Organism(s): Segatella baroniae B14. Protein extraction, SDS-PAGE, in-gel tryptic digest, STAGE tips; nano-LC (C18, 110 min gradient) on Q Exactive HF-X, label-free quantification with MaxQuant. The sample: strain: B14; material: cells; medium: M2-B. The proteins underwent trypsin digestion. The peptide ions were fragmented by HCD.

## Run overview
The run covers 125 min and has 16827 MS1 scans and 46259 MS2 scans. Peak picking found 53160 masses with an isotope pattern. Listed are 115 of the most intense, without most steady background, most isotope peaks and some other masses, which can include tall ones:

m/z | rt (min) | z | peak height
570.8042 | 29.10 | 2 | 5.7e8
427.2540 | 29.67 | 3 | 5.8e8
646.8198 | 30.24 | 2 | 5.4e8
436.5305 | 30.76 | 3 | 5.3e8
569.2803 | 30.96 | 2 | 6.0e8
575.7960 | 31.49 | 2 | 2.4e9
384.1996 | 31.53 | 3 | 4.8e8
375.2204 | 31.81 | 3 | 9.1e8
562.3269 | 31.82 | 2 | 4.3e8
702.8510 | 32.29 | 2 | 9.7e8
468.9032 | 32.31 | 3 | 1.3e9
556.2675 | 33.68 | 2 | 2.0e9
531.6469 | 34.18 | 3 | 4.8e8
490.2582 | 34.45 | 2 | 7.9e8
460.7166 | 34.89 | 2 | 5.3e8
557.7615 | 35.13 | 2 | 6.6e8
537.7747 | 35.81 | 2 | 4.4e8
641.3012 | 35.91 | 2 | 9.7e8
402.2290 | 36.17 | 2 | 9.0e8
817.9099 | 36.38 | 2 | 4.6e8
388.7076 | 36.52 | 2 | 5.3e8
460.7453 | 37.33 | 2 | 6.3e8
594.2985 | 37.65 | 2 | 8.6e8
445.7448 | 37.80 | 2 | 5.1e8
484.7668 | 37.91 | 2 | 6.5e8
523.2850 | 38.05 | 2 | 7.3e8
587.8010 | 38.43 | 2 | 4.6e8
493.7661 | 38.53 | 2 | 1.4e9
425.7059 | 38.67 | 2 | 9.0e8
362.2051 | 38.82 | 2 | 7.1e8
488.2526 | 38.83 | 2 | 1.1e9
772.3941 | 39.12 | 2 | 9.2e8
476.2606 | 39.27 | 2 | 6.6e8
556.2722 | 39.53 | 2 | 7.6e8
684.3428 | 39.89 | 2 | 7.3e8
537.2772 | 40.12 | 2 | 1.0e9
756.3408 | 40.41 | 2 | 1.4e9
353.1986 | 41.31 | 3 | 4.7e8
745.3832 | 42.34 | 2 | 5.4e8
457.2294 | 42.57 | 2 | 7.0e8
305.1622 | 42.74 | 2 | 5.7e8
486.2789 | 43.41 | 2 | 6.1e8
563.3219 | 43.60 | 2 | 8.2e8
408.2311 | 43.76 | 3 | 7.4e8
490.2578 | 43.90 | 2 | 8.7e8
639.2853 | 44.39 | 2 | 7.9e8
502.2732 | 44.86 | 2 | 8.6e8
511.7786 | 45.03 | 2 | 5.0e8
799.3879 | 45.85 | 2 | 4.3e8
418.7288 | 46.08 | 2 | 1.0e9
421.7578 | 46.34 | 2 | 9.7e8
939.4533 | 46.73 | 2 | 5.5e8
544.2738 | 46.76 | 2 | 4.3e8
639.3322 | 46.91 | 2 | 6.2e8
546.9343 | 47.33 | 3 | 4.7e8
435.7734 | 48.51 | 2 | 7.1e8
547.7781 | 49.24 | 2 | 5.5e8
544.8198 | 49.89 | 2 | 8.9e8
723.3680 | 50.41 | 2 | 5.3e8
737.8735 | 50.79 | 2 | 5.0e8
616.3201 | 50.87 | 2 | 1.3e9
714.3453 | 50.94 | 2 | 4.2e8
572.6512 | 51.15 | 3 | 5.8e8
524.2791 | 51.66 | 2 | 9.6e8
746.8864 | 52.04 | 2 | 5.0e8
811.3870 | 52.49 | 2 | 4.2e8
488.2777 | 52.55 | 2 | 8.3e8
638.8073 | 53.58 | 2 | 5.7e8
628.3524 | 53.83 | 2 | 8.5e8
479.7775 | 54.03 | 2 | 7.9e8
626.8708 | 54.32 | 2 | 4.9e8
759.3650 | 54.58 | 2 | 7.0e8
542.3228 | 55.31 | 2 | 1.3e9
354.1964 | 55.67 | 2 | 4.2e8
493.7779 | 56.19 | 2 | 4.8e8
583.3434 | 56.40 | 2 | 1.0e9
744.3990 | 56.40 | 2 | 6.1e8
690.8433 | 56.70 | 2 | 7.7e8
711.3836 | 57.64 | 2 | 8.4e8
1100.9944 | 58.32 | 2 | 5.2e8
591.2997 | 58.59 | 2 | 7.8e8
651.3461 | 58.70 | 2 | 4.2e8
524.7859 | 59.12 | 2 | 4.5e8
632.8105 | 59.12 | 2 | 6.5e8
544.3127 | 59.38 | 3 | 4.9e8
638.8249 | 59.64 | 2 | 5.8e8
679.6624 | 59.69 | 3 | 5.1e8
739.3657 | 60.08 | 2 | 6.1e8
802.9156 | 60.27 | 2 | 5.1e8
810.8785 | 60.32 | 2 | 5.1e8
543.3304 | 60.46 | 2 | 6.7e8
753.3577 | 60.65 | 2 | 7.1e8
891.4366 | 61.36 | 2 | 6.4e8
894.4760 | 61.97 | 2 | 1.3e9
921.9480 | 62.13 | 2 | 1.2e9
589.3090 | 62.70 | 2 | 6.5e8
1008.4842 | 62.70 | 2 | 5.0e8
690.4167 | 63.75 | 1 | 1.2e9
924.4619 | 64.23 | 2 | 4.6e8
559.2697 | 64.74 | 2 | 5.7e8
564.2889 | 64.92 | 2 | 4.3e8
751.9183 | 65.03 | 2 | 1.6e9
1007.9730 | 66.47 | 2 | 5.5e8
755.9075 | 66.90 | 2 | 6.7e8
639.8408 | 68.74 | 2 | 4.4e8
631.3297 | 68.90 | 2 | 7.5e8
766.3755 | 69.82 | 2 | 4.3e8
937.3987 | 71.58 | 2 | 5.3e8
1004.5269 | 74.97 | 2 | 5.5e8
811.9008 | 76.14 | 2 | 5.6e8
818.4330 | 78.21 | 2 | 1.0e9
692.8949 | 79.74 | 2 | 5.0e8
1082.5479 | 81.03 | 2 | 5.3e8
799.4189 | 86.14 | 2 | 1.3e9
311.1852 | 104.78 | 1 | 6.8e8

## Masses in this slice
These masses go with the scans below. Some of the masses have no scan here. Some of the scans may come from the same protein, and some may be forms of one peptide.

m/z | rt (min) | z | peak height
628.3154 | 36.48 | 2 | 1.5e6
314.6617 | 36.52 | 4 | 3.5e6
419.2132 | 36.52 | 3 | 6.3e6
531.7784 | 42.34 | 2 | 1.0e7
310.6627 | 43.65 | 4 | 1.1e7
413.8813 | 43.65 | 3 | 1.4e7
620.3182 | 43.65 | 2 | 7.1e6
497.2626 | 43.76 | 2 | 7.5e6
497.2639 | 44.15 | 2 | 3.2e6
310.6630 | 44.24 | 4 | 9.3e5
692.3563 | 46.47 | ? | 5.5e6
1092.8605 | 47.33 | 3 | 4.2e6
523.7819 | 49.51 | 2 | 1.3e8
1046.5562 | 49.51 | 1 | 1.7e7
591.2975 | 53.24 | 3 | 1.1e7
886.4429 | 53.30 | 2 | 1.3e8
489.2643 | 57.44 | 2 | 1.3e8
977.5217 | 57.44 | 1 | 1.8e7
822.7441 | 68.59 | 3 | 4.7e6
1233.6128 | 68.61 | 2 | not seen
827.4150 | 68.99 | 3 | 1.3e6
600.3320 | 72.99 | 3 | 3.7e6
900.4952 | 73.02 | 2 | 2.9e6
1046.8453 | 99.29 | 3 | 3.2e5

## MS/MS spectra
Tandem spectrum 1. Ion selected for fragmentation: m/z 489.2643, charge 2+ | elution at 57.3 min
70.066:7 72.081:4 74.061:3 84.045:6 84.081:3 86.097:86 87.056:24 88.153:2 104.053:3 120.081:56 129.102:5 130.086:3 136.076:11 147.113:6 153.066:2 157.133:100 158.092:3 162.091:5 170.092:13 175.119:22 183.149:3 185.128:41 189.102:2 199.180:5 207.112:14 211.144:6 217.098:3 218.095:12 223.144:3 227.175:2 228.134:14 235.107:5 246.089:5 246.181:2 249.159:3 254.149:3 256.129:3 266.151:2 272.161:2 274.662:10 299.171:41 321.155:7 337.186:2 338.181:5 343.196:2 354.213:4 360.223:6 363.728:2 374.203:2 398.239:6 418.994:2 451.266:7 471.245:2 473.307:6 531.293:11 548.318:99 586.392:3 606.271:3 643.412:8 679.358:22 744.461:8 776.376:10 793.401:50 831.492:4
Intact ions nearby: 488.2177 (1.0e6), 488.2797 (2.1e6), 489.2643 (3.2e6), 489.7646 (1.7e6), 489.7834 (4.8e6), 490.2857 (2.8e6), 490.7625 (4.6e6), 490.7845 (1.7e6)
Peak annotations: 70.066 (imm. P) | 86.097 (imm. L/I) | 87.056 (imm. N) | 104.053 (imm. M) | 136.076 (imm. Y) | 157.133 (a2) | 158.092 (y1-NH3) | 175.119 (y1) | 183.149 (internal-PL-CO) | 185.128 (b2) | 211.144 (internal-PL) | 218.095 (internal-NM-CO) | 228.134 (internal-LN) | 246.089 (internal-NM) | 266.151 (y4-NH3(2+)) | 274.662 (y4(2+)) | 299.171 (b3) | 321.155 (y2-NH3) | 338.181 (y2) | 451.266 (y3) | 531.293 (y4-NH3) | 548.318 (y4) | 679.358 (y5) | 776.376 (y6-NH3) | 793.401 (y6)
Potential peptides:
#1 ALNMPLYR 0.99
Likely interfering peptide: FSTGLINVK, 2+, precursor 489.78. Ions: 147.113 (y1) | 235.107 (b2) | 246.181 (y2) | 360.223 (y3) | 473.307 (y4) | 586.392 (y5) | 643.412 (y6) | 744.461 (y7) | 831.492 (y8)

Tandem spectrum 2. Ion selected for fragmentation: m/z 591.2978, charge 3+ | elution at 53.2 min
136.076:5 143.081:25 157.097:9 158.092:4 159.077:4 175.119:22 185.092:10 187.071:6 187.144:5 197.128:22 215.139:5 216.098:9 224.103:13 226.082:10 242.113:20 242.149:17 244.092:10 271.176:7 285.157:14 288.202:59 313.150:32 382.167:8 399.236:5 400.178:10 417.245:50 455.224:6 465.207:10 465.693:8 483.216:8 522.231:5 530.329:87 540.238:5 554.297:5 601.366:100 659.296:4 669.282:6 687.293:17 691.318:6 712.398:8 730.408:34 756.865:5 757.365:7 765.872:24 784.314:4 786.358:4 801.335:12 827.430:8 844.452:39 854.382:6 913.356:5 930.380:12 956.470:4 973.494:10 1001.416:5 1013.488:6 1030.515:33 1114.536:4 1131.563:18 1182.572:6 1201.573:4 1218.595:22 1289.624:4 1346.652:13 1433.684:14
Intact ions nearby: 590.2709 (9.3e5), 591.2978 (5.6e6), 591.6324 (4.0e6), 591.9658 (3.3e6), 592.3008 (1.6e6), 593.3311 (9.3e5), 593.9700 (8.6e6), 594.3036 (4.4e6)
Peak annotations: 143.081 (b2) | 157.097 (internal-PS-CO) | 158.092 (y1-NH3) | 159.077 (internal-AS) | 175.119 (y1) | 185.092 (internal-PS) | 187.071 (internal-GE) | 197.128 (internal-VP) | 216.098 (internal-SGA) | 224.103 (internal-PSG-H2O) | 226.082 (internal-EN-H2O) | 242.113 (internal-PSG) | 242.149 (b3) | 244.092 (internal-EN) | 271.176 (y2-NH3) | 288.202 (y2) | 313.150 (internal-PSGA) | 399.236 (y3-H2O) | 417.245 (y3) | 530.329 (y4) | 554.297 (b7) | 601.366 (y5) | 712.398 (y6-H2O) | 730.408 (y6) | 756.865 (y15-H2O(2+)) | 757.365 (y15-NH3(2+)) | 765.872 (y15(2+)) | 827.430 (y7-NH3) | 844.452 (y7) | 956.470 (y8-NH3) | 973.494 (y8) | 1013.488 (y9-NH3) | 1030.515 (y9) | 1114.536 (y10-NH3) | 1131.563 (y10) | 1201.573 (y11-NH3) | 1218.595 (y11) | 1289.624 (y12) | 1346.652 (y13) | 1433.684 (y14)
Potential peptides:
#1 AAVPSGASTGENEALELR 0.99

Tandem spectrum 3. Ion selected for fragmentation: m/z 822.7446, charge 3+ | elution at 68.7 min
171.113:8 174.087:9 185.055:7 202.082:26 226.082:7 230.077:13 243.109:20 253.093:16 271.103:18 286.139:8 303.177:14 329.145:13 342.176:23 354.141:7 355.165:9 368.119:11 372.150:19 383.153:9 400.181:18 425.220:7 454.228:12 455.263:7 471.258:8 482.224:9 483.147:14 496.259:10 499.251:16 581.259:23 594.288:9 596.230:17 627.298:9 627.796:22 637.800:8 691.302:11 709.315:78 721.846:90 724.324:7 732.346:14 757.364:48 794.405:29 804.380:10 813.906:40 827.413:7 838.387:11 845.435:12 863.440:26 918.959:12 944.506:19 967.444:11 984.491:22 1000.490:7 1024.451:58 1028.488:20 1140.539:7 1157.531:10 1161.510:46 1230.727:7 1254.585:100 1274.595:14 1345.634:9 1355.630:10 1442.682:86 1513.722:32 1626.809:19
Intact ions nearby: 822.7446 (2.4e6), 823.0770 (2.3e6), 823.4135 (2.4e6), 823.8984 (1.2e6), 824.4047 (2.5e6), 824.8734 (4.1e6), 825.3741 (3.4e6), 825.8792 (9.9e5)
Peak annotations: 171.113 (b2) | 202.082 (internal-DN-CO) | 230.077 (internal-DN) | 243.109 (internal-NQ) | 286.139 (b3) | 303.177 (y2) | 329.145 (internal-VDN) | 342.176 (internal-VNQ) | 383.153 (b4-NH3) | 400.181 (b4) | 455.263 (internal-NQVI) | 471.258 (a5) | 482.224 (b5-NH3) | 499.251 (b5) | 581.259 (y9(2+)) | 637.800 (y10(2+)) | 721.846 (y12(2+)) | 724.324 (b7-NH3) | 757.364 (y13(2+)) | 813.906 (y14(2+)) | 838.387 (y6) | 863.440 (y15(2+)) | 918.959 (y16-NH3(2+)) | 984.491 (y17(2+)) | 1024.451 (y8) | 1161.510 (y9) | 1274.595 (y10) | 1345.634 (y11) | 1442.682 (y12) | 1513.722 (y13) | 1626.809 (y14)
Potential peptides:
#1 AVDNVNQVIAPALHGEC(cam)VFEQR 0.99

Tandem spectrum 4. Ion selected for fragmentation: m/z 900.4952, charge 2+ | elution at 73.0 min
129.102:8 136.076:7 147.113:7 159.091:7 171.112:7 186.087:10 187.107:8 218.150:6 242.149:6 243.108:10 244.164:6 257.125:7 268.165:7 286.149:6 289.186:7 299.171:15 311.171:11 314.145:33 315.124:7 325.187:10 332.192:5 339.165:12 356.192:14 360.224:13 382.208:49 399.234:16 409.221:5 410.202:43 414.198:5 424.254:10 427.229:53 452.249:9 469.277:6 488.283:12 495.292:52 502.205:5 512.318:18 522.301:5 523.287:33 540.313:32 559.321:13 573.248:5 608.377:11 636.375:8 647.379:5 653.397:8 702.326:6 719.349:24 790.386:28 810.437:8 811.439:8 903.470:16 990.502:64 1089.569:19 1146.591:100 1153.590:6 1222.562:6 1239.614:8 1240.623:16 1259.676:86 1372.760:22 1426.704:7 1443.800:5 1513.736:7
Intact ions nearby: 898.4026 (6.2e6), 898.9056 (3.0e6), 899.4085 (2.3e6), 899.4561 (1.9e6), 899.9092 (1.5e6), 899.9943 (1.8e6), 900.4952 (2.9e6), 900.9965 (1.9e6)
Peak annotations: 129.102 (y1-H2O) | 147.113 (y1) | 171.112 (b2) | 186.087 (internal-AN) | 187.107 (internal-VS) | 218.150 (y2) | 242.149 (b3) | 243.108 (internal-GAN) | 257.125 (internal-ANA) | 289.186 (y3) | 299.171 (internal-NAI) | 314.145 (internal-GANA) | 339.165 (b4-NH3) | 356.192 (b4) | 360.224 (y4) | 399.234 (a5) | 409.221 (b5-H2O) | 410.202 (b5-NH3) | 427.229 (b5) | 488.283 (y5) | 512.318 (a6) | 522.301 (b6-H2O) | 523.287 (b6-NH3) | 540.313 (b6) | 559.321 (y6) | 636.375 (b7-NH3) | 653.397 (b7) | 702.326 (y7-NH3) | 719.349 (y7) | 790.386 (y8) | 903.470 (y9) | 990.502 (y10) | 1089.569 (y11) | 1146.591 (y12) | 1259.676 (y13) | 1372.760 (y14) | 1443.800 (y15)
Potential peptides:
#1 LGANAILGVSLAC(cam)AQAAAK isolated at M+1 0.99

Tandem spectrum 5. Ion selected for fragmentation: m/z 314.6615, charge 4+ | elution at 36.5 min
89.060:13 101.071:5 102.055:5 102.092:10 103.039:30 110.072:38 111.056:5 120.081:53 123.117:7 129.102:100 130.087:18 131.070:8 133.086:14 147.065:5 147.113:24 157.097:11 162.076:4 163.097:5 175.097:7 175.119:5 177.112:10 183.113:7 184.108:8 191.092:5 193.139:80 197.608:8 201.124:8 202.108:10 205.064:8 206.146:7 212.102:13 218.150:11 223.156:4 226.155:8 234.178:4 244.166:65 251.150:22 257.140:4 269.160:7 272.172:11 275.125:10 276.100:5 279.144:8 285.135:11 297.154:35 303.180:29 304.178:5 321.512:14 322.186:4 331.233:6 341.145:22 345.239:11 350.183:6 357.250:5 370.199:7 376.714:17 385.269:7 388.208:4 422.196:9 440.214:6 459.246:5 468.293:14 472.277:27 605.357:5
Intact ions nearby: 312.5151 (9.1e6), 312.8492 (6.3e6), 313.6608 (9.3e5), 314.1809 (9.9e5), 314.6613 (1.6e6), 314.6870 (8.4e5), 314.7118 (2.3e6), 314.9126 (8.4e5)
Peak annotations: 102.055 (imm. E) | 110.072 (imm. H) | 120.081 (imm. F) | 129.102 (y1-H2O) | 130.087 (y1-NH3) | 147.113 (y1) | 201.124 (y2-NH3) | 205.064 (b2) | 212.102 (b3-CH4SO) | 218.150 (y2) | 276.100 (b3) | 303.180 (y5(2+)) | 322.186 (internal-HLA) | 331.233 (y3) | 341.145 (b4-CH4SO) | 370.199 (y10(3+)) | 376.714 (y6(2+)) | 388.208 (internal-HHL) | 422.196 (internal-FHH) | 440.214 (b5-CH4SO) | 459.246 (internal-HHLA) | 468.293 (y4) | 605.357 (y5)
Potential peptides:
#1 M(ox)GAEVFHHLAK 0.99

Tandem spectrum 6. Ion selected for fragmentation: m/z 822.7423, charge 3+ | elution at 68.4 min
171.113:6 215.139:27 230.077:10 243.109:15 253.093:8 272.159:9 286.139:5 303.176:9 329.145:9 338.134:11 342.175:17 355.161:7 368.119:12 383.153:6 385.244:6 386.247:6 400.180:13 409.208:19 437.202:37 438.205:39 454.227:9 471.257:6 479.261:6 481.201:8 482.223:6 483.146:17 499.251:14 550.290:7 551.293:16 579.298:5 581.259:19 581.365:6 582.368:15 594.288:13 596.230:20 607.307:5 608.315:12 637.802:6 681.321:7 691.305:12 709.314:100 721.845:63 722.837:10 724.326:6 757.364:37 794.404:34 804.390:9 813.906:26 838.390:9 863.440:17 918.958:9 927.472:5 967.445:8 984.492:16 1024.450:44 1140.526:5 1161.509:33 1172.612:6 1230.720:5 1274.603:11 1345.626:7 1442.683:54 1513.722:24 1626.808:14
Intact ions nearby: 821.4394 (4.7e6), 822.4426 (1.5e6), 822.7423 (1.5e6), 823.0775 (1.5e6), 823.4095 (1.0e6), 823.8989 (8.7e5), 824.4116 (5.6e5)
Same precursor as scan 3 and at about the same time. Recurring here: that scan's y12, y12(2+), y13, y13(2+), y14, y14(2+), y15(2+) and y17(2+).
Peak annotations: 171.113 (b2) | 230.077 (internal-DN) | 243.109 (internal-NQ) | 286.139 (b3) | 303.176 (y2) | 329.145 (internal-VDN) | 342.175 (internal-VNQ) | 383.153 (b4-NH3) | 400.180 (b4) | 471.257 (a5) | 482.223 (b5-NH3) | 499.251 (b5) | 581.259 (y9(2+)) | 637.802 (y10(2+)) | 721.845 (y12(2+)) | 724.326 (b7-NH3) | 757.364 (y13(2+)) | 813.906 (y14(2+)) | 838.390 (y6) | 863.440 (y15(2+)) | 918.958 (y16-NH3(2+)) | 927.472 (y16(2+)) | 984.492 (y17(2+)) | 1024.450 (y8) | 1161.509 (y9) | 1274.603 (y10) | 1345.626 (y11) | 1442.683 (y12) | 1513.722 (y13) | 1626.808 (y14)
Potential peptides:
#1 AVDNVNQVIAPALHGEC(cam)VFEQR 0.99

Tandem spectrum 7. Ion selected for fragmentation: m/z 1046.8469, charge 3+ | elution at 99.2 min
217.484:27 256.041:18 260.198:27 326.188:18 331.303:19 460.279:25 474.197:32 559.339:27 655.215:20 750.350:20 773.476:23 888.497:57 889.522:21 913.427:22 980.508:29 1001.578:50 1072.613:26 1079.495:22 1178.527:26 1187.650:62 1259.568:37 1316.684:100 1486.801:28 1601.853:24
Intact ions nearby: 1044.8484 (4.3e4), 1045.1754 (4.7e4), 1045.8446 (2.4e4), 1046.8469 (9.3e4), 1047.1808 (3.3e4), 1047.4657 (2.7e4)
Peak annotations: 260.198 (y2) | 460.279 (y4) | 474.197 (internal-PNFD) | 559.339 (y5) | 773.476 (y7) | 888.497 (y8) | 980.508 (y18(2+)) | 1001.578 (y9) | 1072.613 (y10) | 1178.527 (b13) | 1187.650 (y11) | 1316.684 (y12) | 1486.801 (y14) | 1601.853 (y15)
Potential peptides:
#1 GLSTAVGDEGGYAPNFDGIEDALDTIVEAIK isolated at M+1 0.90

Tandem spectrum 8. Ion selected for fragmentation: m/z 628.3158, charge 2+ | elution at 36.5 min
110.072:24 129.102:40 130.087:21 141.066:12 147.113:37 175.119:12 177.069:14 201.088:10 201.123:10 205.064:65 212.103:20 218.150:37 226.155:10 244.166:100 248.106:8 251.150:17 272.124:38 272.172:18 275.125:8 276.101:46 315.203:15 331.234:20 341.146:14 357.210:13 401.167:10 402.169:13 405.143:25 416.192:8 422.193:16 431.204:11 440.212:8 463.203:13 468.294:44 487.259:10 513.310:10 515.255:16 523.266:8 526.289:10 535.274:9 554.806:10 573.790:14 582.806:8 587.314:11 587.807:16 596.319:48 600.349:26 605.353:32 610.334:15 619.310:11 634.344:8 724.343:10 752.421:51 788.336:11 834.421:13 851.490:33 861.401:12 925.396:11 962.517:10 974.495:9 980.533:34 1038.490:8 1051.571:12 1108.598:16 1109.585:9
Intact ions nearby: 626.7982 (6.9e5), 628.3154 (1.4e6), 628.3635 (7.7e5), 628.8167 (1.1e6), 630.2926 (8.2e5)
The same neutral mass as scan 5, at another charge and at about the same time. The peaks in common include scan 5's b2, b3, y1, y2, y3, y4 and y5.
Peak annotations: 110.072 (imm. H) | 129.102 (y1-H2O) | 130.087 (y1-NH3) | 141.066 (b2-CH4SO) | 147.113 (y1) | 177.069 (a2) | 201.088 (internal-AE) | 201.123 (y2-NH3) | 205.064 (b2) | 212.103 (b3-CH4SO) | 218.150 (y2) | 248.106 (a3) | 251.150 (internal-HL) | 275.125 (internal-HH) | 276.101 (b3) | 331.234 (y3) | 341.146 (b4-CH4SO) | 405.143 (b4) | 422.193 (internal-FHH) | 440.212 (b5-CH4SO) | 463.203 (b8(2+)) | 468.294 (y4) | 526.289 (y9(2+)) | 535.274 (internal-FHHL) | 596.319 (p-CH4SO(2+)) | 605.353 (y5) | 619.310 (p-H2O(2+)) | 724.343 (b7-CH4SO) | 752.421 (y6) | 788.336 (b7) | 851.490 (y7) | 861.401 (b8-CH4SO) | 925.396 (b8) | 962.517 (y8-H2O) | 980.533 (y8) | 1038.490 (b9) | 1051.571 (y9) | 1108.598 (y10)
Potential peptides:
#1 M(ox)GAEVFHHLAK 0.99

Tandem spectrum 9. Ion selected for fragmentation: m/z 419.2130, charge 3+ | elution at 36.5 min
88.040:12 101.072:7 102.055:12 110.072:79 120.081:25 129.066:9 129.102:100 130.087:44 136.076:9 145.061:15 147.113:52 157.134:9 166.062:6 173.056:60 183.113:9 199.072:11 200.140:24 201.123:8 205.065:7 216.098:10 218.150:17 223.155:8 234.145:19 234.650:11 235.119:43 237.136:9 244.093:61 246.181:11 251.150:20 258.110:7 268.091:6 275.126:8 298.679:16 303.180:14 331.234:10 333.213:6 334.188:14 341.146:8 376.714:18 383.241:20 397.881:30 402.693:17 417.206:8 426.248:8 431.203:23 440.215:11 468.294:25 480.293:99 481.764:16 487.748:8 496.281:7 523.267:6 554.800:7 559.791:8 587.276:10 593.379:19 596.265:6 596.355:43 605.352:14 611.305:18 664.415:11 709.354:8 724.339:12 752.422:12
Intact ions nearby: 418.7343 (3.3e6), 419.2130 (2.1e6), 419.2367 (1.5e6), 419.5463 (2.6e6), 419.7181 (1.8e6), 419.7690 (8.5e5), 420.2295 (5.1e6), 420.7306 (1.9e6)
Same neutral mass as scan 8, in a different charge state and at about the same time. Recurring here: scan 8's b2, y1, y2, y3, y4, y5 and y6.
Peak annotations: 102.055 (imm. E) | 110.072 (imm. H) | 120.081 (imm. F) | 129.102 (y1-H2O) | 130.087 (y1-NH3) | 147.113 (y1) | 200.140 (y2-H2O) | 201.123 (y2-NH3) | 205.065 (b2) | 218.150 (y2) | 234.650 (y4(2+)) | 258.110 (internal-GAE) | 303.180 (y5(2+)) | 331.234 (y3) | 341.146 (b4-CH4SO) | 376.714 (y6(2+)) | 397.881 (p-CH4SO(3+)) | 426.248 (y7(2+)) | 440.215 (b5-CH4SO) | 468.294 (y4) | 481.764 (y8-H2O(2+)) | 554.800 (y10(2+)) | 605.352 (y5) | 724.339 (b7-CH4SO) | 752.422 (y6)
Potential peptides:
#1 M(ox)GAEVFHHLAK 0.99

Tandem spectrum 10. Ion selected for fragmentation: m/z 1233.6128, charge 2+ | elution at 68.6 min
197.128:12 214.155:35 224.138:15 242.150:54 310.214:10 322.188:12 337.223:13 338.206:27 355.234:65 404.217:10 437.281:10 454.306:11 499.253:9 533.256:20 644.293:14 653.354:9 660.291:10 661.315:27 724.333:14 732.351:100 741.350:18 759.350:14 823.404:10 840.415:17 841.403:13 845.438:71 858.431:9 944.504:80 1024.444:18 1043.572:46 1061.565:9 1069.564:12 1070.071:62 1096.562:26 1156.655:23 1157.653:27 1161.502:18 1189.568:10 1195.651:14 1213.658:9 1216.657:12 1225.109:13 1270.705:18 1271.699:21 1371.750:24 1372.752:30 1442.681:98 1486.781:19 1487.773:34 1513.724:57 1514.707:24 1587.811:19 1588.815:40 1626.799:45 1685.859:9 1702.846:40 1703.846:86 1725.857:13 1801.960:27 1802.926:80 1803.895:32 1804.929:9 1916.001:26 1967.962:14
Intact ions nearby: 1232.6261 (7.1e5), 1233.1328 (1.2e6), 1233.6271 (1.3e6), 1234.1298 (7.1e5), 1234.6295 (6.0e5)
The same neutral mass as scan 3, in a different charge state and at about the same time. The peaks in common include scan 3's b5, y8, y9, y12, y13 and y14.
Peak annotations: 322.188 (internal-ALH) | 499.253 (b5) | 724.333 (b7-NH3) | 741.350 (b7) | 823.404 (b8-NH3) | 840.415 (b8) | 1024.444 (y8) | 1161.502 (y9) | 1189.568 (y21-NH3(2+)) | 1225.109 (p-NH3(2+)) | 1442.681 (y12) | 1513.724 (y13) | 1626.799 (y14) | 1725.857 (y15) | 1967.962 (y17)
Potential peptides:
#1 AVDNVNQVIAPALHGEC(cam)VFEQR 0.90

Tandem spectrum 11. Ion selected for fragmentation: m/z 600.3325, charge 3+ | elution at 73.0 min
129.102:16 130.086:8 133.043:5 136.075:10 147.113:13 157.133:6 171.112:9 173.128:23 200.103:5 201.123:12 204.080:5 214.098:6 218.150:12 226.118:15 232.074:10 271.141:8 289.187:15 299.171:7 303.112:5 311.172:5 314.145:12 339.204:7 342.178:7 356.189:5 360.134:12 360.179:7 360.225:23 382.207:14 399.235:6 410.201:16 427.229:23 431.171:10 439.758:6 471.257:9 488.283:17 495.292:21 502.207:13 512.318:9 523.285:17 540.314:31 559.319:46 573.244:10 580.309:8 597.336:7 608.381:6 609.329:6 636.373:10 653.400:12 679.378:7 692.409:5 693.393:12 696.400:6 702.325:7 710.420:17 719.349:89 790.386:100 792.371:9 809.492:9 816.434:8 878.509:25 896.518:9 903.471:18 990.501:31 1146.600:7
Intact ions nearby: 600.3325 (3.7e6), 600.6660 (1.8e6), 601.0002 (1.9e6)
Peak annotations: 129.102 (y1-H2O) | 130.086 (y1-NH3) | 133.043 (imm. C(cam)) | 147.113 (y1) | 171.112 (b2) | 200.103 (internal-AQ) | 201.123 (y2-NH3) | 204.080 (internal-AC(cam)-CO) | 218.150 (y2) | 232.074 (internal-AC(cam)) | 271.141 (internal-AQA) | 289.187 (y3) | 299.171 (internal-NAI) | 303.112 (internal-AC(cam)A) | 314.145 (internal-GANA) | 342.178 (internal-AQAA) | 356.189 (b4) | 360.134 (internal-C(cam)AQ) | 360.179 (y7(2+)) | 360.225 (y4) | 399.235 (a5) | 410.201 (b5-NH3) | 427.229 (b5) | 431.171 (internal-AC(cam)AQ) | 471.257 (y5-NH3) | 488.283 (y5) | 512.318 (a6) | 523.285 (b6-NH3) | 540.314 (b6) | 559.319 (y6) | 636.373 (b7-NH3) | 653.400 (b7) | 692.409 (b8-H2O) | 693.393 (b8-NH3) | 702.325 (y7-NH3) | 710.420 (b8) | 719.349 (y7) | 790.386 (y8) | 809.492 (b9) | 878.509 (b10-H2O) | 896.518 (b10) | 903.471 (y9) | 990.501 (y10) | 1146.600 (y12)
Potential peptides:
#1 LGANAILGVSLAC(cam)AQAAAK 0.99

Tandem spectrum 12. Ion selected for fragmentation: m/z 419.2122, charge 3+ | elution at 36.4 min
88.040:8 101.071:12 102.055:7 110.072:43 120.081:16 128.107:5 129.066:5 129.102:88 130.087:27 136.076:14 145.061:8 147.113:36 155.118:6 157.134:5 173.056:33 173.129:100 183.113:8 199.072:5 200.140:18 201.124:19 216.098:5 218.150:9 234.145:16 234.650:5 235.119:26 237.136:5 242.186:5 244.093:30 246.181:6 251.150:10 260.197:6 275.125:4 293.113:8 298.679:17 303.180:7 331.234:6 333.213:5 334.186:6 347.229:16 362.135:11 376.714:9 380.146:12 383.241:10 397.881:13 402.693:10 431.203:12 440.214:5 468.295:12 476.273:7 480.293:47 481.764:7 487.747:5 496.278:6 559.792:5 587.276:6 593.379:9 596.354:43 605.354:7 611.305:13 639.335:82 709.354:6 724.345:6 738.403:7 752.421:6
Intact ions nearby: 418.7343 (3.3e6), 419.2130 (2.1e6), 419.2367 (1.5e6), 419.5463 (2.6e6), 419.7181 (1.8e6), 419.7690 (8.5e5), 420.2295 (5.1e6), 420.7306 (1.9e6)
Same neutral mass as scan 5, in a different charge state and at about the same time. Shared peaks include scan 5's y1, y2, y3, y4, y5, y5(2+) and y6(2+).
Peak annotations: 102.055 (imm. E) | 110.072 (imm. H) | 120.081 (imm. F) | 129.102 (y1-H2O) | 130.087 (y1-NH3) | 147.113 (y1) | 200.140 (y2-H2O) | 201.124 (y2-NH3) | 218.150 (y2) | 234.650 (y4(2+)) | 303.180 (y5(2+)) | 331.234 (y3) | 376.714 (y6(2+)) | 397.881 (p-CH4SO(3+)) | 440.214 (b5-CH4SO) | 468.295 (y4) | 481.764 (y8-H2O(2+)) | 605.354 (y5) | 724.345 (b7-CH4SO) | 752.421 (y6)
Potential peptides:
#1 M(ox)GAEVFHHLAK 0.99

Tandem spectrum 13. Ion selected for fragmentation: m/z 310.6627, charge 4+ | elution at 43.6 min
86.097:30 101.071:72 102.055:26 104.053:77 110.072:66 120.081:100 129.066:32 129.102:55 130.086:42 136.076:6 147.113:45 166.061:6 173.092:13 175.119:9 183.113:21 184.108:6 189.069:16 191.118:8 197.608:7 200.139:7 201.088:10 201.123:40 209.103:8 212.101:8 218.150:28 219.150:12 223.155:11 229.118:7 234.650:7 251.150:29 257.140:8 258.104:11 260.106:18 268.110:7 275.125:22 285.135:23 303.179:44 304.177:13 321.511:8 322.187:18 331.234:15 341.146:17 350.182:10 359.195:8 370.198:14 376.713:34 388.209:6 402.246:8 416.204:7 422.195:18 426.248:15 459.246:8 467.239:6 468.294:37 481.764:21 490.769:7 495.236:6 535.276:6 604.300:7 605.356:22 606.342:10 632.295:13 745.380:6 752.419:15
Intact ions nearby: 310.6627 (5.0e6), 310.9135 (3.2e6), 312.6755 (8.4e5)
Against scan 12, the neutral mass is about 15.99 Da lighter. The peaks in common include scan 12's y2, y3, y4, y4(2+), y5, y5(2+), y6 and y6(2+).
Peak annotations: 86.097 (imm. L/I) | 101.071 (internal-GA-CO) | 102.055 (imm. E) | 104.053 (imm. M) | 110.072 (imm. H) | 120.081 (imm. F) | 129.066 (internal-GA) | 129.102 (y1-H2O) | 130.086 (y1-NH3) | 147.113 (y1) | 173.092 (internal-AE-CO) | 189.069 (b2) | 200.139 (y2-H2O) | 201.088 (internal-AE) | 201.123 (y2-NH3) | 218.150 (y2) | 223.155 (internal-HL-CO) | 229.118 (internal-EV) | 234.650 (y4(2+)) | 251.150 (internal-HL) | 257.140 (internal-FH-CO) | 260.106 (b3) | 275.125 (internal-HH) | 285.135 (internal-FH) | 303.179 (y5(2+)) | 322.187 (internal-HLA) | 331.234 (y3) | 370.198 (y10(3+)) | 376.713 (y6(2+)) | 388.209 (internal-HHL) | 422.195 (internal-FHH) | 426.248 (y7(2+)) | 459.246 (internal-HHLA) | 468.294 (y4) | 481.764 (y8-H2O(2+)) | 490.769 (y8(2+)) | 535.276 (internal-FHHL) | 605.356 (y5) | 752.419 (y6)
Potential peptides:
#1 MGAEVFHHLAK 0.99

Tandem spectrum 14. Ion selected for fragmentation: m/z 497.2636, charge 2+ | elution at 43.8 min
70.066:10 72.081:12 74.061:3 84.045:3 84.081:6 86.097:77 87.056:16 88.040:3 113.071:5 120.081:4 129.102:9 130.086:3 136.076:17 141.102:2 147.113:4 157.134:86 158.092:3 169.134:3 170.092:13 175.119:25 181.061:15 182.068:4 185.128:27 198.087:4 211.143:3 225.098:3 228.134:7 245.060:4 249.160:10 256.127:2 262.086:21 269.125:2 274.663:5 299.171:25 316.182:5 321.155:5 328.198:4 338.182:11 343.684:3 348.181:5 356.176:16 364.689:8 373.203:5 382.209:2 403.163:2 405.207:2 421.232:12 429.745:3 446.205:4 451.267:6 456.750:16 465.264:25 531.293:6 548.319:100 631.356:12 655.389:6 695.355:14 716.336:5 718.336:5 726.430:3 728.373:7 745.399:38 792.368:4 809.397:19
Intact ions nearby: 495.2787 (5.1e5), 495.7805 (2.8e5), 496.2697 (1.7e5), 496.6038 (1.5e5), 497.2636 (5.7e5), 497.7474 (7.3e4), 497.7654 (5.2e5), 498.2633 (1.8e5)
Against scan 1, this peptide measures about 16.00 Da heavier. Shared peaks include that scan's b2, b3, y1, y2, y3, y4 and y4(2+). Shifted by that mass: scan 1's y5 to 695.355, y6 to 809.397.
Peak annotations: 70.066 (imm. P) | 86.097 (imm. L/I) | 87.056 (imm. N) | 136.076 (imm. Y) | 157.134 (a2) | 158.092 (y1-NH3) | 175.119 (y1) | 185.128 (b2) | 211.143 (internal-PL) | 228.134 (internal-LN) | 262.086 (internal-NM(ox)) | 274.663 (y4(2+)) | 299.171 (b3) | 316.182 (y5-CH4SO(2+)) | 321.155 (y2-NH3) | 338.182 (y2) | 348.181 (y5(2+)) | 373.203 (y6-CH4SO(2+)) | 382.209 (b4-CH4SO) | 405.207 (y6(2+)) | 446.205 (b4) | 451.267 (y3) | 465.264 (p-CH4SO(2+)) | 531.293 (y4-NH3) | 548.319 (y4) | 631.356 (y5-CH4SO) | 695.355 (y5) | 745.399 (y6-CH4SO) | 792.368 (y6-NH3) | 809.397 (y6)
Potential peptides:
#1 ALNM(ox)PLYR 0.99

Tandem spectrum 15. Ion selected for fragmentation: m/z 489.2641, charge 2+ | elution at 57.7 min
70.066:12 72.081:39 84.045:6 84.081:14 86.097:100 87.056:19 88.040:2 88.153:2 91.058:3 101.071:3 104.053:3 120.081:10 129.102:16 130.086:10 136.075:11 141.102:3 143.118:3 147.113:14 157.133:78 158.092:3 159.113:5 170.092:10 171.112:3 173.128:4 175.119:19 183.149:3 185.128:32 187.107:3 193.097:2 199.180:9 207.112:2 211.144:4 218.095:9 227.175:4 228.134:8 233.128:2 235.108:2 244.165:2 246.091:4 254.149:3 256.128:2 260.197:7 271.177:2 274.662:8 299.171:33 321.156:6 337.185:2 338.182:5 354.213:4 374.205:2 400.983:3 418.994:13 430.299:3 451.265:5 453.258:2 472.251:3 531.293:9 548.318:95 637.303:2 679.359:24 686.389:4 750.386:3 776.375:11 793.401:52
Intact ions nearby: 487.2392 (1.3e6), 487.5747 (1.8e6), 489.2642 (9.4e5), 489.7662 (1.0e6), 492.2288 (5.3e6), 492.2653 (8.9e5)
The same precursor as scan 1 and at about the same time. Recurring here: that scan's b3, y1, y2, y3, y4, y4(2+), y5 and y6.
Peak annotations: 70.066 (imm. P) | 86.097 (imm. L/I) | 87.056 (imm. N) | 104.053 (imm. M) | 136.075 (imm. Y) | 157.133 (a2) | 158.092 (y1-NH3) | 175.119 (y1) | 183.149 (internal-PL-CO) | 185.128 (b2) | 211.144 (internal-PL) | 218.095 (internal-NM-CO) | 228.134 (internal-LN) | 246.091 (internal-NM) | 271.177 (a3) | 274.662 (y4(2+)) | 299.171 (b3) | 321.156 (y2-NH3) | 338.182 (y2) | 374.205 (internal-PLY) | 451.265 (y3) | 531.293 (y4-NH3) | 548.318 (y4) | 679.359 (y5) | 776.375 (y6-NH3) | 793.401 (y6)
Potential peptides:
#1 ALNMPLYR 0.99

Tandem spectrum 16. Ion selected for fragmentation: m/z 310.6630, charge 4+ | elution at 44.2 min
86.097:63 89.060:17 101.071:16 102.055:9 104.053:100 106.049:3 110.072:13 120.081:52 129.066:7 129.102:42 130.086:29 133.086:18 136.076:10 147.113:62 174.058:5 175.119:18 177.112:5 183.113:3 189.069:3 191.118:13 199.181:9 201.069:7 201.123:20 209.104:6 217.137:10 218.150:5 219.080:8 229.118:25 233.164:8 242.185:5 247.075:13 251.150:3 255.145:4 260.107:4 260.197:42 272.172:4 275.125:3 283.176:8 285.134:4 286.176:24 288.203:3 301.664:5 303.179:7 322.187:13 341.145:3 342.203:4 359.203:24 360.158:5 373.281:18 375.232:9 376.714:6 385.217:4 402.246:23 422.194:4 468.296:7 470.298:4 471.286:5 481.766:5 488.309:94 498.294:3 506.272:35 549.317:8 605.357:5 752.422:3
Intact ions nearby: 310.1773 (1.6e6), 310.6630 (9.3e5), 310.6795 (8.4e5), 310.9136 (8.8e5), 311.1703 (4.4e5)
Same precursor as scan 13. Recurring here: scan 13's b3, y1, y2, y4, y5, y5(2+), y6 and y6(2+).
Peak annotations: 86.097 (imm. L/I) | 102.055 (imm. E) | 104.053 (imm. M) | 110.072 (imm. H) | 120.081 (imm. F) | 129.102 (y1-H2O) | 130.086 (y1-NH3) | 147.113 (y1) | 189.069 (b2) | 201.123 (y2-NH3) | 218.150 (y2) | 260.107 (b3) | 303.179 (y5(2+)) | 322.187 (internal-HLA) | 376.714 (y6(2+)) | 422.194 (internal-FHH) | 468.296 (y4) | 481.766 (y8-H2O(2+)) | 605.357 (y5) | 752.422 (y6)
Potential peptides:
#1 MGAEVFHHLAK 0.99

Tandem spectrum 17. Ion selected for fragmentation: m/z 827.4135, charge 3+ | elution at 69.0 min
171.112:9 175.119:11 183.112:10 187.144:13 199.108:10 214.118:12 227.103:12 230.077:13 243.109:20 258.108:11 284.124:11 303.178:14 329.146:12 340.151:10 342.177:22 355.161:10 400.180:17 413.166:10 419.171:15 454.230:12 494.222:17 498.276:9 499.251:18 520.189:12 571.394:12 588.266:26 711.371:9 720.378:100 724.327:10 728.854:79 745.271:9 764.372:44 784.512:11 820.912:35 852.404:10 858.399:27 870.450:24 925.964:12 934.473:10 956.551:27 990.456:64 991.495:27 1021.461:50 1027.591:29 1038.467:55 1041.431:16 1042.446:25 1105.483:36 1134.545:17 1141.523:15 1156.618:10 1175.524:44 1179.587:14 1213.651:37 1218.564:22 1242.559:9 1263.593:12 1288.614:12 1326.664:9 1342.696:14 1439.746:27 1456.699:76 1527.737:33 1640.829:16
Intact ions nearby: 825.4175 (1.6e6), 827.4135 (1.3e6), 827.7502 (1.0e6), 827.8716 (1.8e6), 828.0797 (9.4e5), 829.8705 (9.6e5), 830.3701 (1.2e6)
Against scan 3, this peptide measures about 14.01 Da heavier. The peaks in common include scan 3's b2, b4, b5 and y2. Shifted by that mass, divided by the ion's charge: scan 3's y6 to 852.404, y8 to 1038.467, y9 to 1175.524, y9(2+) to 588.266, y10 to 1288.614.
Peak annotations: 171.112 (b2) | 175.119 (y1) | 214.118 (internal-NV) | 230.077 (internal-DN) | 243.109 (internal-NQ) | 258.108 (internal-EQ) | 303.178 (y2) | 329.146 (internal-VDN) | 342.177 (internal-VNQ) | 400.180 (b4) | 499.251 (b5) | 588.266 (y9(2+)) | 724.327 (b7-NH3) | 728.854 (y12(2+)) | 764.372 (y13(2+)) | 820.912 (y14(2+)) | 852.404 (y6) | 870.450 (y15(2+)) | 925.964 (y16-NH3(2+)) | 934.473 (y16(2+)) | 991.495 (y17(2+)) | 1038.467 (y8) | 1175.524 (y9) | 1288.614 (y10) | 1456.699 (y12) | 1527.737 (y13) | 1640.829 (y14)
Potential peptides:
#1 AVDNVNQVIAPALHGEC(pam)VFEQR 0.70

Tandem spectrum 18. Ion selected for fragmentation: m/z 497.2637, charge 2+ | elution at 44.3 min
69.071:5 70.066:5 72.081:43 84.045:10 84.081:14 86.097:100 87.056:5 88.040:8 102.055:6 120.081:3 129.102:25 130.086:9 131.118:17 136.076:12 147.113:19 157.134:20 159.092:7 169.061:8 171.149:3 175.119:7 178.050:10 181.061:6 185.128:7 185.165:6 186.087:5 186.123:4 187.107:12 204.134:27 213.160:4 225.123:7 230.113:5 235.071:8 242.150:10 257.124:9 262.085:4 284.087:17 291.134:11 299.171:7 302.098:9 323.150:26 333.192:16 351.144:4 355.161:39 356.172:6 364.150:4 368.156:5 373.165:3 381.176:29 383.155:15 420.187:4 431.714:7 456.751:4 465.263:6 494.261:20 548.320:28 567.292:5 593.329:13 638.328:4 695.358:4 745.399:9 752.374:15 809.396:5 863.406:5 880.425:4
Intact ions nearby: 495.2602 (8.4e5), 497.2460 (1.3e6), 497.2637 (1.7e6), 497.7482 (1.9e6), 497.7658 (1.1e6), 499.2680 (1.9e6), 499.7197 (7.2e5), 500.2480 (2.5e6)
Peak annotations: 84.045 (imm. Q-NH3) | 84.081 (imm. K-NH3) | 86.097 (imm. L/I) | 87.056 (imm. N) | 129.102 (y1-H2O) | 130.086 (y1-NH3) | 136.076 (imm. Y) | 147.113 (y1) | 159.092 (imm. W) | 225.123 (b2-NH3) | 242.150 (b2) | 257.124 (internal-NAA) | 333.192 (y2) | 420.187 (internal-NAAY) | 567.292 (y4) | 638.328 (y5) | 752.374 (y6) | 863.406 (y7-NH3) | 880.425 (y7)
Potential peptides:
#1 IQNAAYWK 0.90
Likely interfering peptide: ALNM(ox)PLYR, 2+, precursor 497.26. Ions: 175.119 (y1) | 185.128 (b2) | 299.171 (b3) | 548.320 (y4) | 695.358 (y5) | 809.396 (y6)

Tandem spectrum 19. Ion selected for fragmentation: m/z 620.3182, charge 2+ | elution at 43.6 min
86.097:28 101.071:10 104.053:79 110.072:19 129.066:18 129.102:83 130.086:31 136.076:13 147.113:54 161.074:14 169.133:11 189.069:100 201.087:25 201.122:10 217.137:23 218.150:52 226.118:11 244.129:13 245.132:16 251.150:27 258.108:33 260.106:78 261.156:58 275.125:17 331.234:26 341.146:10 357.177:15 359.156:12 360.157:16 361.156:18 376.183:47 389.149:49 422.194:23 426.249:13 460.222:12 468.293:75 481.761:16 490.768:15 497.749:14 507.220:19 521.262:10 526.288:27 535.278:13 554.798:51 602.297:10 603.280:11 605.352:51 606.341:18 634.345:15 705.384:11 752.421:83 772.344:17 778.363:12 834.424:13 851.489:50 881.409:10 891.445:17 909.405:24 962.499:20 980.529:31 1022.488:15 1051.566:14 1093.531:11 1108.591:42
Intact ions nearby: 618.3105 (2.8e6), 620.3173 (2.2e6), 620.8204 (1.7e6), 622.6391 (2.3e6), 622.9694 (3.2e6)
Same neutral mass as scan 13, at another charge and at about the same time. Recurring here: that scan's y1, y2, y3, y4, y5, y6, y7(2+) and y8(2+).
Peak annotations: 86.097 (imm. L/I) | 101.071 (internal-GA-CO) | 104.053 (imm. M) | 110.072 (imm. H) | 129.066 (internal-GA) | 129.102 (y1-H2O) | 130.086 (y1-NH3) | 147.113 (y1) | 161.074 (a2) | 189.069 (b2) | 201.087 (internal-AE) | 201.122 (y2-NH3) | 218.150 (y2) | 251.150 (internal-HL) | 258.108 (internal-GAE) | 260.106 (b3) | 275.125 (internal-HH) | 331.234 (y3) | 357.177 (internal-GAEV) | 361.156 (a4) | 389.149 (b4) | 422.194 (internal-FHH) | 426.249 (y7(2+)) | 468.293 (y4) | 481.761 (y8-H2O(2+)) | 490.768 (y8(2+)) | 521.262 (internal-VFHH) | 526.288 (y9(2+)) | 535.278 (internal-FHHL) | 554.798 (y10(2+)) | 605.352 (y5) | 752.421 (y6) | 772.344 (b7) | 851.489 (y7) | 881.409 (a8) | 909.405 (b8) | 980.529 (y8) | 1022.488 (b9) | 1051.566 (y9) | 1093.531 (b10) | 1108.591 (y10)
Potential peptides:
#1 MGAEVFHHLAK 0.99

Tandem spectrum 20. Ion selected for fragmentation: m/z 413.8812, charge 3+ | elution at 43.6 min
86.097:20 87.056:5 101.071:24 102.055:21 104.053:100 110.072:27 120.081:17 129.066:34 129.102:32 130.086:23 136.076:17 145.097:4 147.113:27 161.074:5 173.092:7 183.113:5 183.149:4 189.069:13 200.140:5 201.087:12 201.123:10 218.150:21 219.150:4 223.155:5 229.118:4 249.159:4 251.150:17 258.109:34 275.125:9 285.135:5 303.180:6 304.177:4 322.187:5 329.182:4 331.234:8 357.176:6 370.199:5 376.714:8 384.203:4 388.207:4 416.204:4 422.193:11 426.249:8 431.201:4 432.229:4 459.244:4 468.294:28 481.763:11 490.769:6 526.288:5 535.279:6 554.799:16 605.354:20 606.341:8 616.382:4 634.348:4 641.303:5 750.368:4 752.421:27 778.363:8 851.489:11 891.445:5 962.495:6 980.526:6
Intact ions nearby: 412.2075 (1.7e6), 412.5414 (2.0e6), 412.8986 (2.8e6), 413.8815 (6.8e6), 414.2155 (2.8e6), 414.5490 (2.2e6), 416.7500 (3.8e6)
The same neutral mass as scan 13, at another charge and at about the same time. The peaks in common include that scan's y4, y5, y5(2+), y6, y6(2+), y7(2+), y8(2+) and y10(3+).
Peak annotations: 86.097 (imm. L/I) | 101.071 (internal-GA-CO) | 102.055 (imm. E) | 104.053 (imm. M) | 110.072 (imm. H) | 120.081 (imm. F) | 129.066 (internal-GA) | 129.102 (y1-H2O) | 130.086 (y1-NH3) | 147.113 (y1) | 161.074 (a2) | 173.092 (internal-AE-CO) | 189.069 (b2) | 200.140 (y2-H2O) | 201.087 (internal-AE) | 201.123 (y2-NH3) | 218.150 (y2) | 223.155 (internal-HL-CO) | 229.118 (internal-EV) | 251.150 (internal-HL) | 258.109 (internal-GAE) | 275.125 (internal-HH) | 285.135 (internal-FH) | 303.180 (y5(2+)) | 322.187 (internal-HLA) | 331.234 (y3) | 357.176 (internal-GAEV) | 370.199 (y10(3+)) | 376.714 (y6(2+)) | 384.203 (internal-VFH) | 388.207 (internal-HHL) | 422.193 (internal-FHH) | 426.249 (y7(2+)) | 459.244 (internal-HHLA) | 468.294 (y4) | 481.763 (y8-H2O(2+)) | 490.769 (y8(2+)) | 526.288 (y9(2+)) | 535.279 (internal-FHHL) | 554.799 (y10(2+)) | 605.354 (y5) | 752.421 (y6) | 851.489 (y7) | 980.526 (y8)
Potential peptides:
#1 MGAEVFHHLAK 0.99

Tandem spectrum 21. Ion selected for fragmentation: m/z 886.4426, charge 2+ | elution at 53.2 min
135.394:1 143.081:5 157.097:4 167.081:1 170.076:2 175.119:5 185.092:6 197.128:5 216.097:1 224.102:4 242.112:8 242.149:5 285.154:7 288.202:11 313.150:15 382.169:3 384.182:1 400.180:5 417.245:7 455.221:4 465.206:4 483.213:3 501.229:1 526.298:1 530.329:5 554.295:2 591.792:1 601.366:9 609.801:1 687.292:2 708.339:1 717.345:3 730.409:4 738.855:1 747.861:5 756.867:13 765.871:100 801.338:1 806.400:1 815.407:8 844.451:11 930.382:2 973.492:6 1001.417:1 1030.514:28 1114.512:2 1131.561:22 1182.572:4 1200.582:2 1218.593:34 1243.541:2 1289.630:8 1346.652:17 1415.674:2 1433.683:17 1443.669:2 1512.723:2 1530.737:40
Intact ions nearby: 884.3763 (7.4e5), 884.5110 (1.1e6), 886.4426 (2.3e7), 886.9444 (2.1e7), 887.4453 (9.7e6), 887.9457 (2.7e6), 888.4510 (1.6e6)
The same neutral mass as scan 2, in a different charge state and at about the same time. The peaks in common include that scan's y8, y9, y10, y11, y12, y13, y14 and y15(2+).
Peak annotations: 143.081 (b2) | 157.097 (internal-PS-CO) | 167.081 (internal-PS-H2O) | 175.119 (y1) | 185.092 (internal-PS) | 197.128 (internal-VP) | 216.097 (internal-SGA) | 224.102 (internal-PSG-H2O) | 242.112 (internal-PSG) | 242.149 (b3) | 288.202 (y2) | 313.150 (internal-PSGA) | 400.180 (internal-PSGAS) | 417.245 (y3) | 501.229 (internal-PSGAST) | 526.298 (a7) | 530.329 (y4) | 554.295 (b7) | 601.366 (y5) | 609.801 (y11(2+)) | 708.339 (y14-H2O(2+)) | 717.345 (y14(2+)) | 730.409 (y6) | 756.867 (y15-H2O(2+)) | 765.871 (y15(2+)) | 806.400 (y16-H2O(2+)) | 815.407 (y16(2+)) | 844.451 (y7) | 973.492 (y8) | 1030.514 (y9) | 1131.561 (y10) | 1200.582 (y11-H2O) | 1218.593 (y11) | 1289.630 (y12) | 1346.652 (y13) | 1415.674 (y14-H2O) | 1433.683 (y14) | 1512.723 (y15-H2O) | 1530.737 (y15)
Potential peptides:
#1 AAVPSGASTGENEALELR 0.99

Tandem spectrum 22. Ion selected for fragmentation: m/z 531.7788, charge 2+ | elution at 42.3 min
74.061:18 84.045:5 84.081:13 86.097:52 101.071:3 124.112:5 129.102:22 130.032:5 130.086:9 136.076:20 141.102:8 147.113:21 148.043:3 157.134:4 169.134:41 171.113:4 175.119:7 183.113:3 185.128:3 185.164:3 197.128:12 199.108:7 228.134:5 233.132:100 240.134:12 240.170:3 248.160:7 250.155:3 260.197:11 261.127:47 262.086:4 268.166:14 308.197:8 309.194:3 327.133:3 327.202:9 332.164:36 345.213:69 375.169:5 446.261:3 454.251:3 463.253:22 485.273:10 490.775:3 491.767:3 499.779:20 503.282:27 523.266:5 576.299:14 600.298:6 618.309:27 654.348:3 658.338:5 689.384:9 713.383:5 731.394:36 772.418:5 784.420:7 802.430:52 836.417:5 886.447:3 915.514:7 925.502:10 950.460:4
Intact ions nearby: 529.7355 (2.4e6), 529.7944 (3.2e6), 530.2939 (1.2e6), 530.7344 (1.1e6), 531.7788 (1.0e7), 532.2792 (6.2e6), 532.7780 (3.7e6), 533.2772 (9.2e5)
Peak annotations: 74.061 (imm. T) | 84.081 (imm. K-NH3) | 86.097 (imm. L/I) | 129.102 (y1-H2O) | 130.086 (y1-NH3) | 147.113 (y1) | 157.134 (internal-LA-CO) | 171.113 (internal-TP-CO) | 185.128 (internal-LA) | 197.128 (b2-CH4SO) | 199.108 (internal-TP) | 233.132 (a2) | 248.160 (y2) | 261.127 (b2) | 268.166 (b3-CH4SO) | 327.202 (y3-H2O) | 332.164 (b3) | 345.213 (y3) | 446.261 (y4) | 485.273 (y5-H2O) | 499.779 (p-CH4SO(2+)) | 503.282 (y5) | 523.266 (p-NH3(2+)) | 600.298 (y6-H2O) | 618.309 (y6) | 654.348 (b7-CH4SO) | 713.383 (y7-H2O) | 731.394 (y7) | 784.420 (y8-H2O) | 802.430 (y8) | 915.514 (y9)
Potential peptides:
#1 M(ox)LALDGTPTK 0.99
Likely interfering peptide: INM(ox)ISNDLK, 2+, precursor 532.27. Ions: 228.134 (b2) | 260.197 (y2) | 375.169 (b3) | 576.299 (y5) | 689.384 (y6) | 836.417 (y7) | 950.460 (y8)

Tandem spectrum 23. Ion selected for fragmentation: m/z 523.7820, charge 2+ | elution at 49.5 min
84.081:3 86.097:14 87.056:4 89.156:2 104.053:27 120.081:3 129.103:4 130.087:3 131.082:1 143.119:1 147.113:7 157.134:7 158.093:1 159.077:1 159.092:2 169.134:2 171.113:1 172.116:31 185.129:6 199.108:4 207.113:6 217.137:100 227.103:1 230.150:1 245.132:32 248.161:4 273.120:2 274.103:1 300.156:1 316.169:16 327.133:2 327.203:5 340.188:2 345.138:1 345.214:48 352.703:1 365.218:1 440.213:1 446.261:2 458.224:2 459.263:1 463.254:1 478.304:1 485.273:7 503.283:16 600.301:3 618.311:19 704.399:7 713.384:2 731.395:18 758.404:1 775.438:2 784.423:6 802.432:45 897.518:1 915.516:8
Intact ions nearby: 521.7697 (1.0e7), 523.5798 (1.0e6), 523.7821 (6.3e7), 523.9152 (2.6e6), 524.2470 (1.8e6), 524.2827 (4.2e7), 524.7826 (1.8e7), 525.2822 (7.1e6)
Compared with scan 22, the neutral mass is about 15.99 Da lighter. Shared peaks include that scan's y2, y3, y4, y5, y6, y7, y8 and y9. Shifted by that mass: scan 22's b2 to 245.132, b3 to 316.169.
Peak annotations: 84.081 (imm. K-NH3) | 86.097 (imm. L/I) | 104.053 (imm. M) | 129.103 (y1-H2O) | 130.087 (y1-NH3) | 131.082 (internal-GT-CO) | 147.113 (y1) | 157.134 (internal-LA-CO) | 159.077 (internal-GT) | 171.113 (internal-TP-CO) | 185.129 (internal-LA) | 199.108 (internal-TP) | 217.137 (a2) | 230.150 (y2-H2O) | 245.132 (b2) | 248.161 (y2) | 274.103 (internal-DGT) | 300.156 (internal-ALD) | 316.169 (b3) | 327.203 (y3-H2O) | 345.214 (y3) | 446.261 (y4) | 485.273 (y5-H2O) | 503.283 (y5) | 600.301 (y6-H2O) | 618.311 (y6) | 713.384 (y7-H2O) | 731.395 (y7) | 784.423 (y8-H2O) | 802.432 (y8) | 915.516 (y9)
Potential peptides:
#1 MLALDGTPTK 0.99

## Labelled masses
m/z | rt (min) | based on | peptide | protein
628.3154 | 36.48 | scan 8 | M(ox)GAEVFHHLAK | eno
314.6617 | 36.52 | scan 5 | M(ox)GAEVFHHLAK | eno
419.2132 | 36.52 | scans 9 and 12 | M(ox)GAEVFHHLAK | eno
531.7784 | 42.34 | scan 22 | M(ox)LALDGTPTK | eno
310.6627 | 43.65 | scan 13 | MGAEVFHHLAK | eno
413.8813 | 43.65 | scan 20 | MGAEVFHHLAK | eno
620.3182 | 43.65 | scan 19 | MGAEVFHHLAK | eno
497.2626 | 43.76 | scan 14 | ALNM(ox)PLYR | eno
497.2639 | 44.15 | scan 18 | IQNAAYWK | -
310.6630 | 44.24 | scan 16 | MGAEVFHHLAK | eno
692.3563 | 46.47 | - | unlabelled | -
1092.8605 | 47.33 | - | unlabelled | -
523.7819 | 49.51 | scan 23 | MLALDGTPTK | eno
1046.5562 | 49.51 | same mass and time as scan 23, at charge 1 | MLALDGTPTK | eno
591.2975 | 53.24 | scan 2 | AAVPSGASTGENEALELR | eno
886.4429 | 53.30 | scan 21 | AAVPSGASTGENEALELR | eno
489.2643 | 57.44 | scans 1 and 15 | ALNMPLYR | eno
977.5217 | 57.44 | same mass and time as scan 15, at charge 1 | ALNMPLYR | eno
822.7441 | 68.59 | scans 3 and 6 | AVDNVNQVIAPALHGEC(cam)VFEQR | eno
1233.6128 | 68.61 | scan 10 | AVDNVNQVIAPALHGEC(cam)VFEQR | eno
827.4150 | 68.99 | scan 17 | AVDNVNQVIAPALHGEC(pam)VFEQR (uncertain) | eno, if the peptide is right
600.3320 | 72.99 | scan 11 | LGANAILGVSLAC(cam)AQAAAK | eno
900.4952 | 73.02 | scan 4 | LGANAILGVSLAC(cam)AQAAAK isolated at M+1 | eno
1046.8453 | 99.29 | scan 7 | GLSTAVGDEGGYAPNFDGIEDALDTIVEAIK isolated at M+1 | eno

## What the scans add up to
- Scans 1, 2, 3, 4, 5, 6, 7, 8, 9, 10, 11, 12, 13, 14, 15, 16, 19, 20, 21, 22 and 23: 7 peptides of Enolase (eno, D8E0G3, Segatella baroniae). These scans cover residues 34-51, 66-87, 93-102, 105-131, 180-190 and 196-226 of its 435 residues. Scan 17 may belong here too.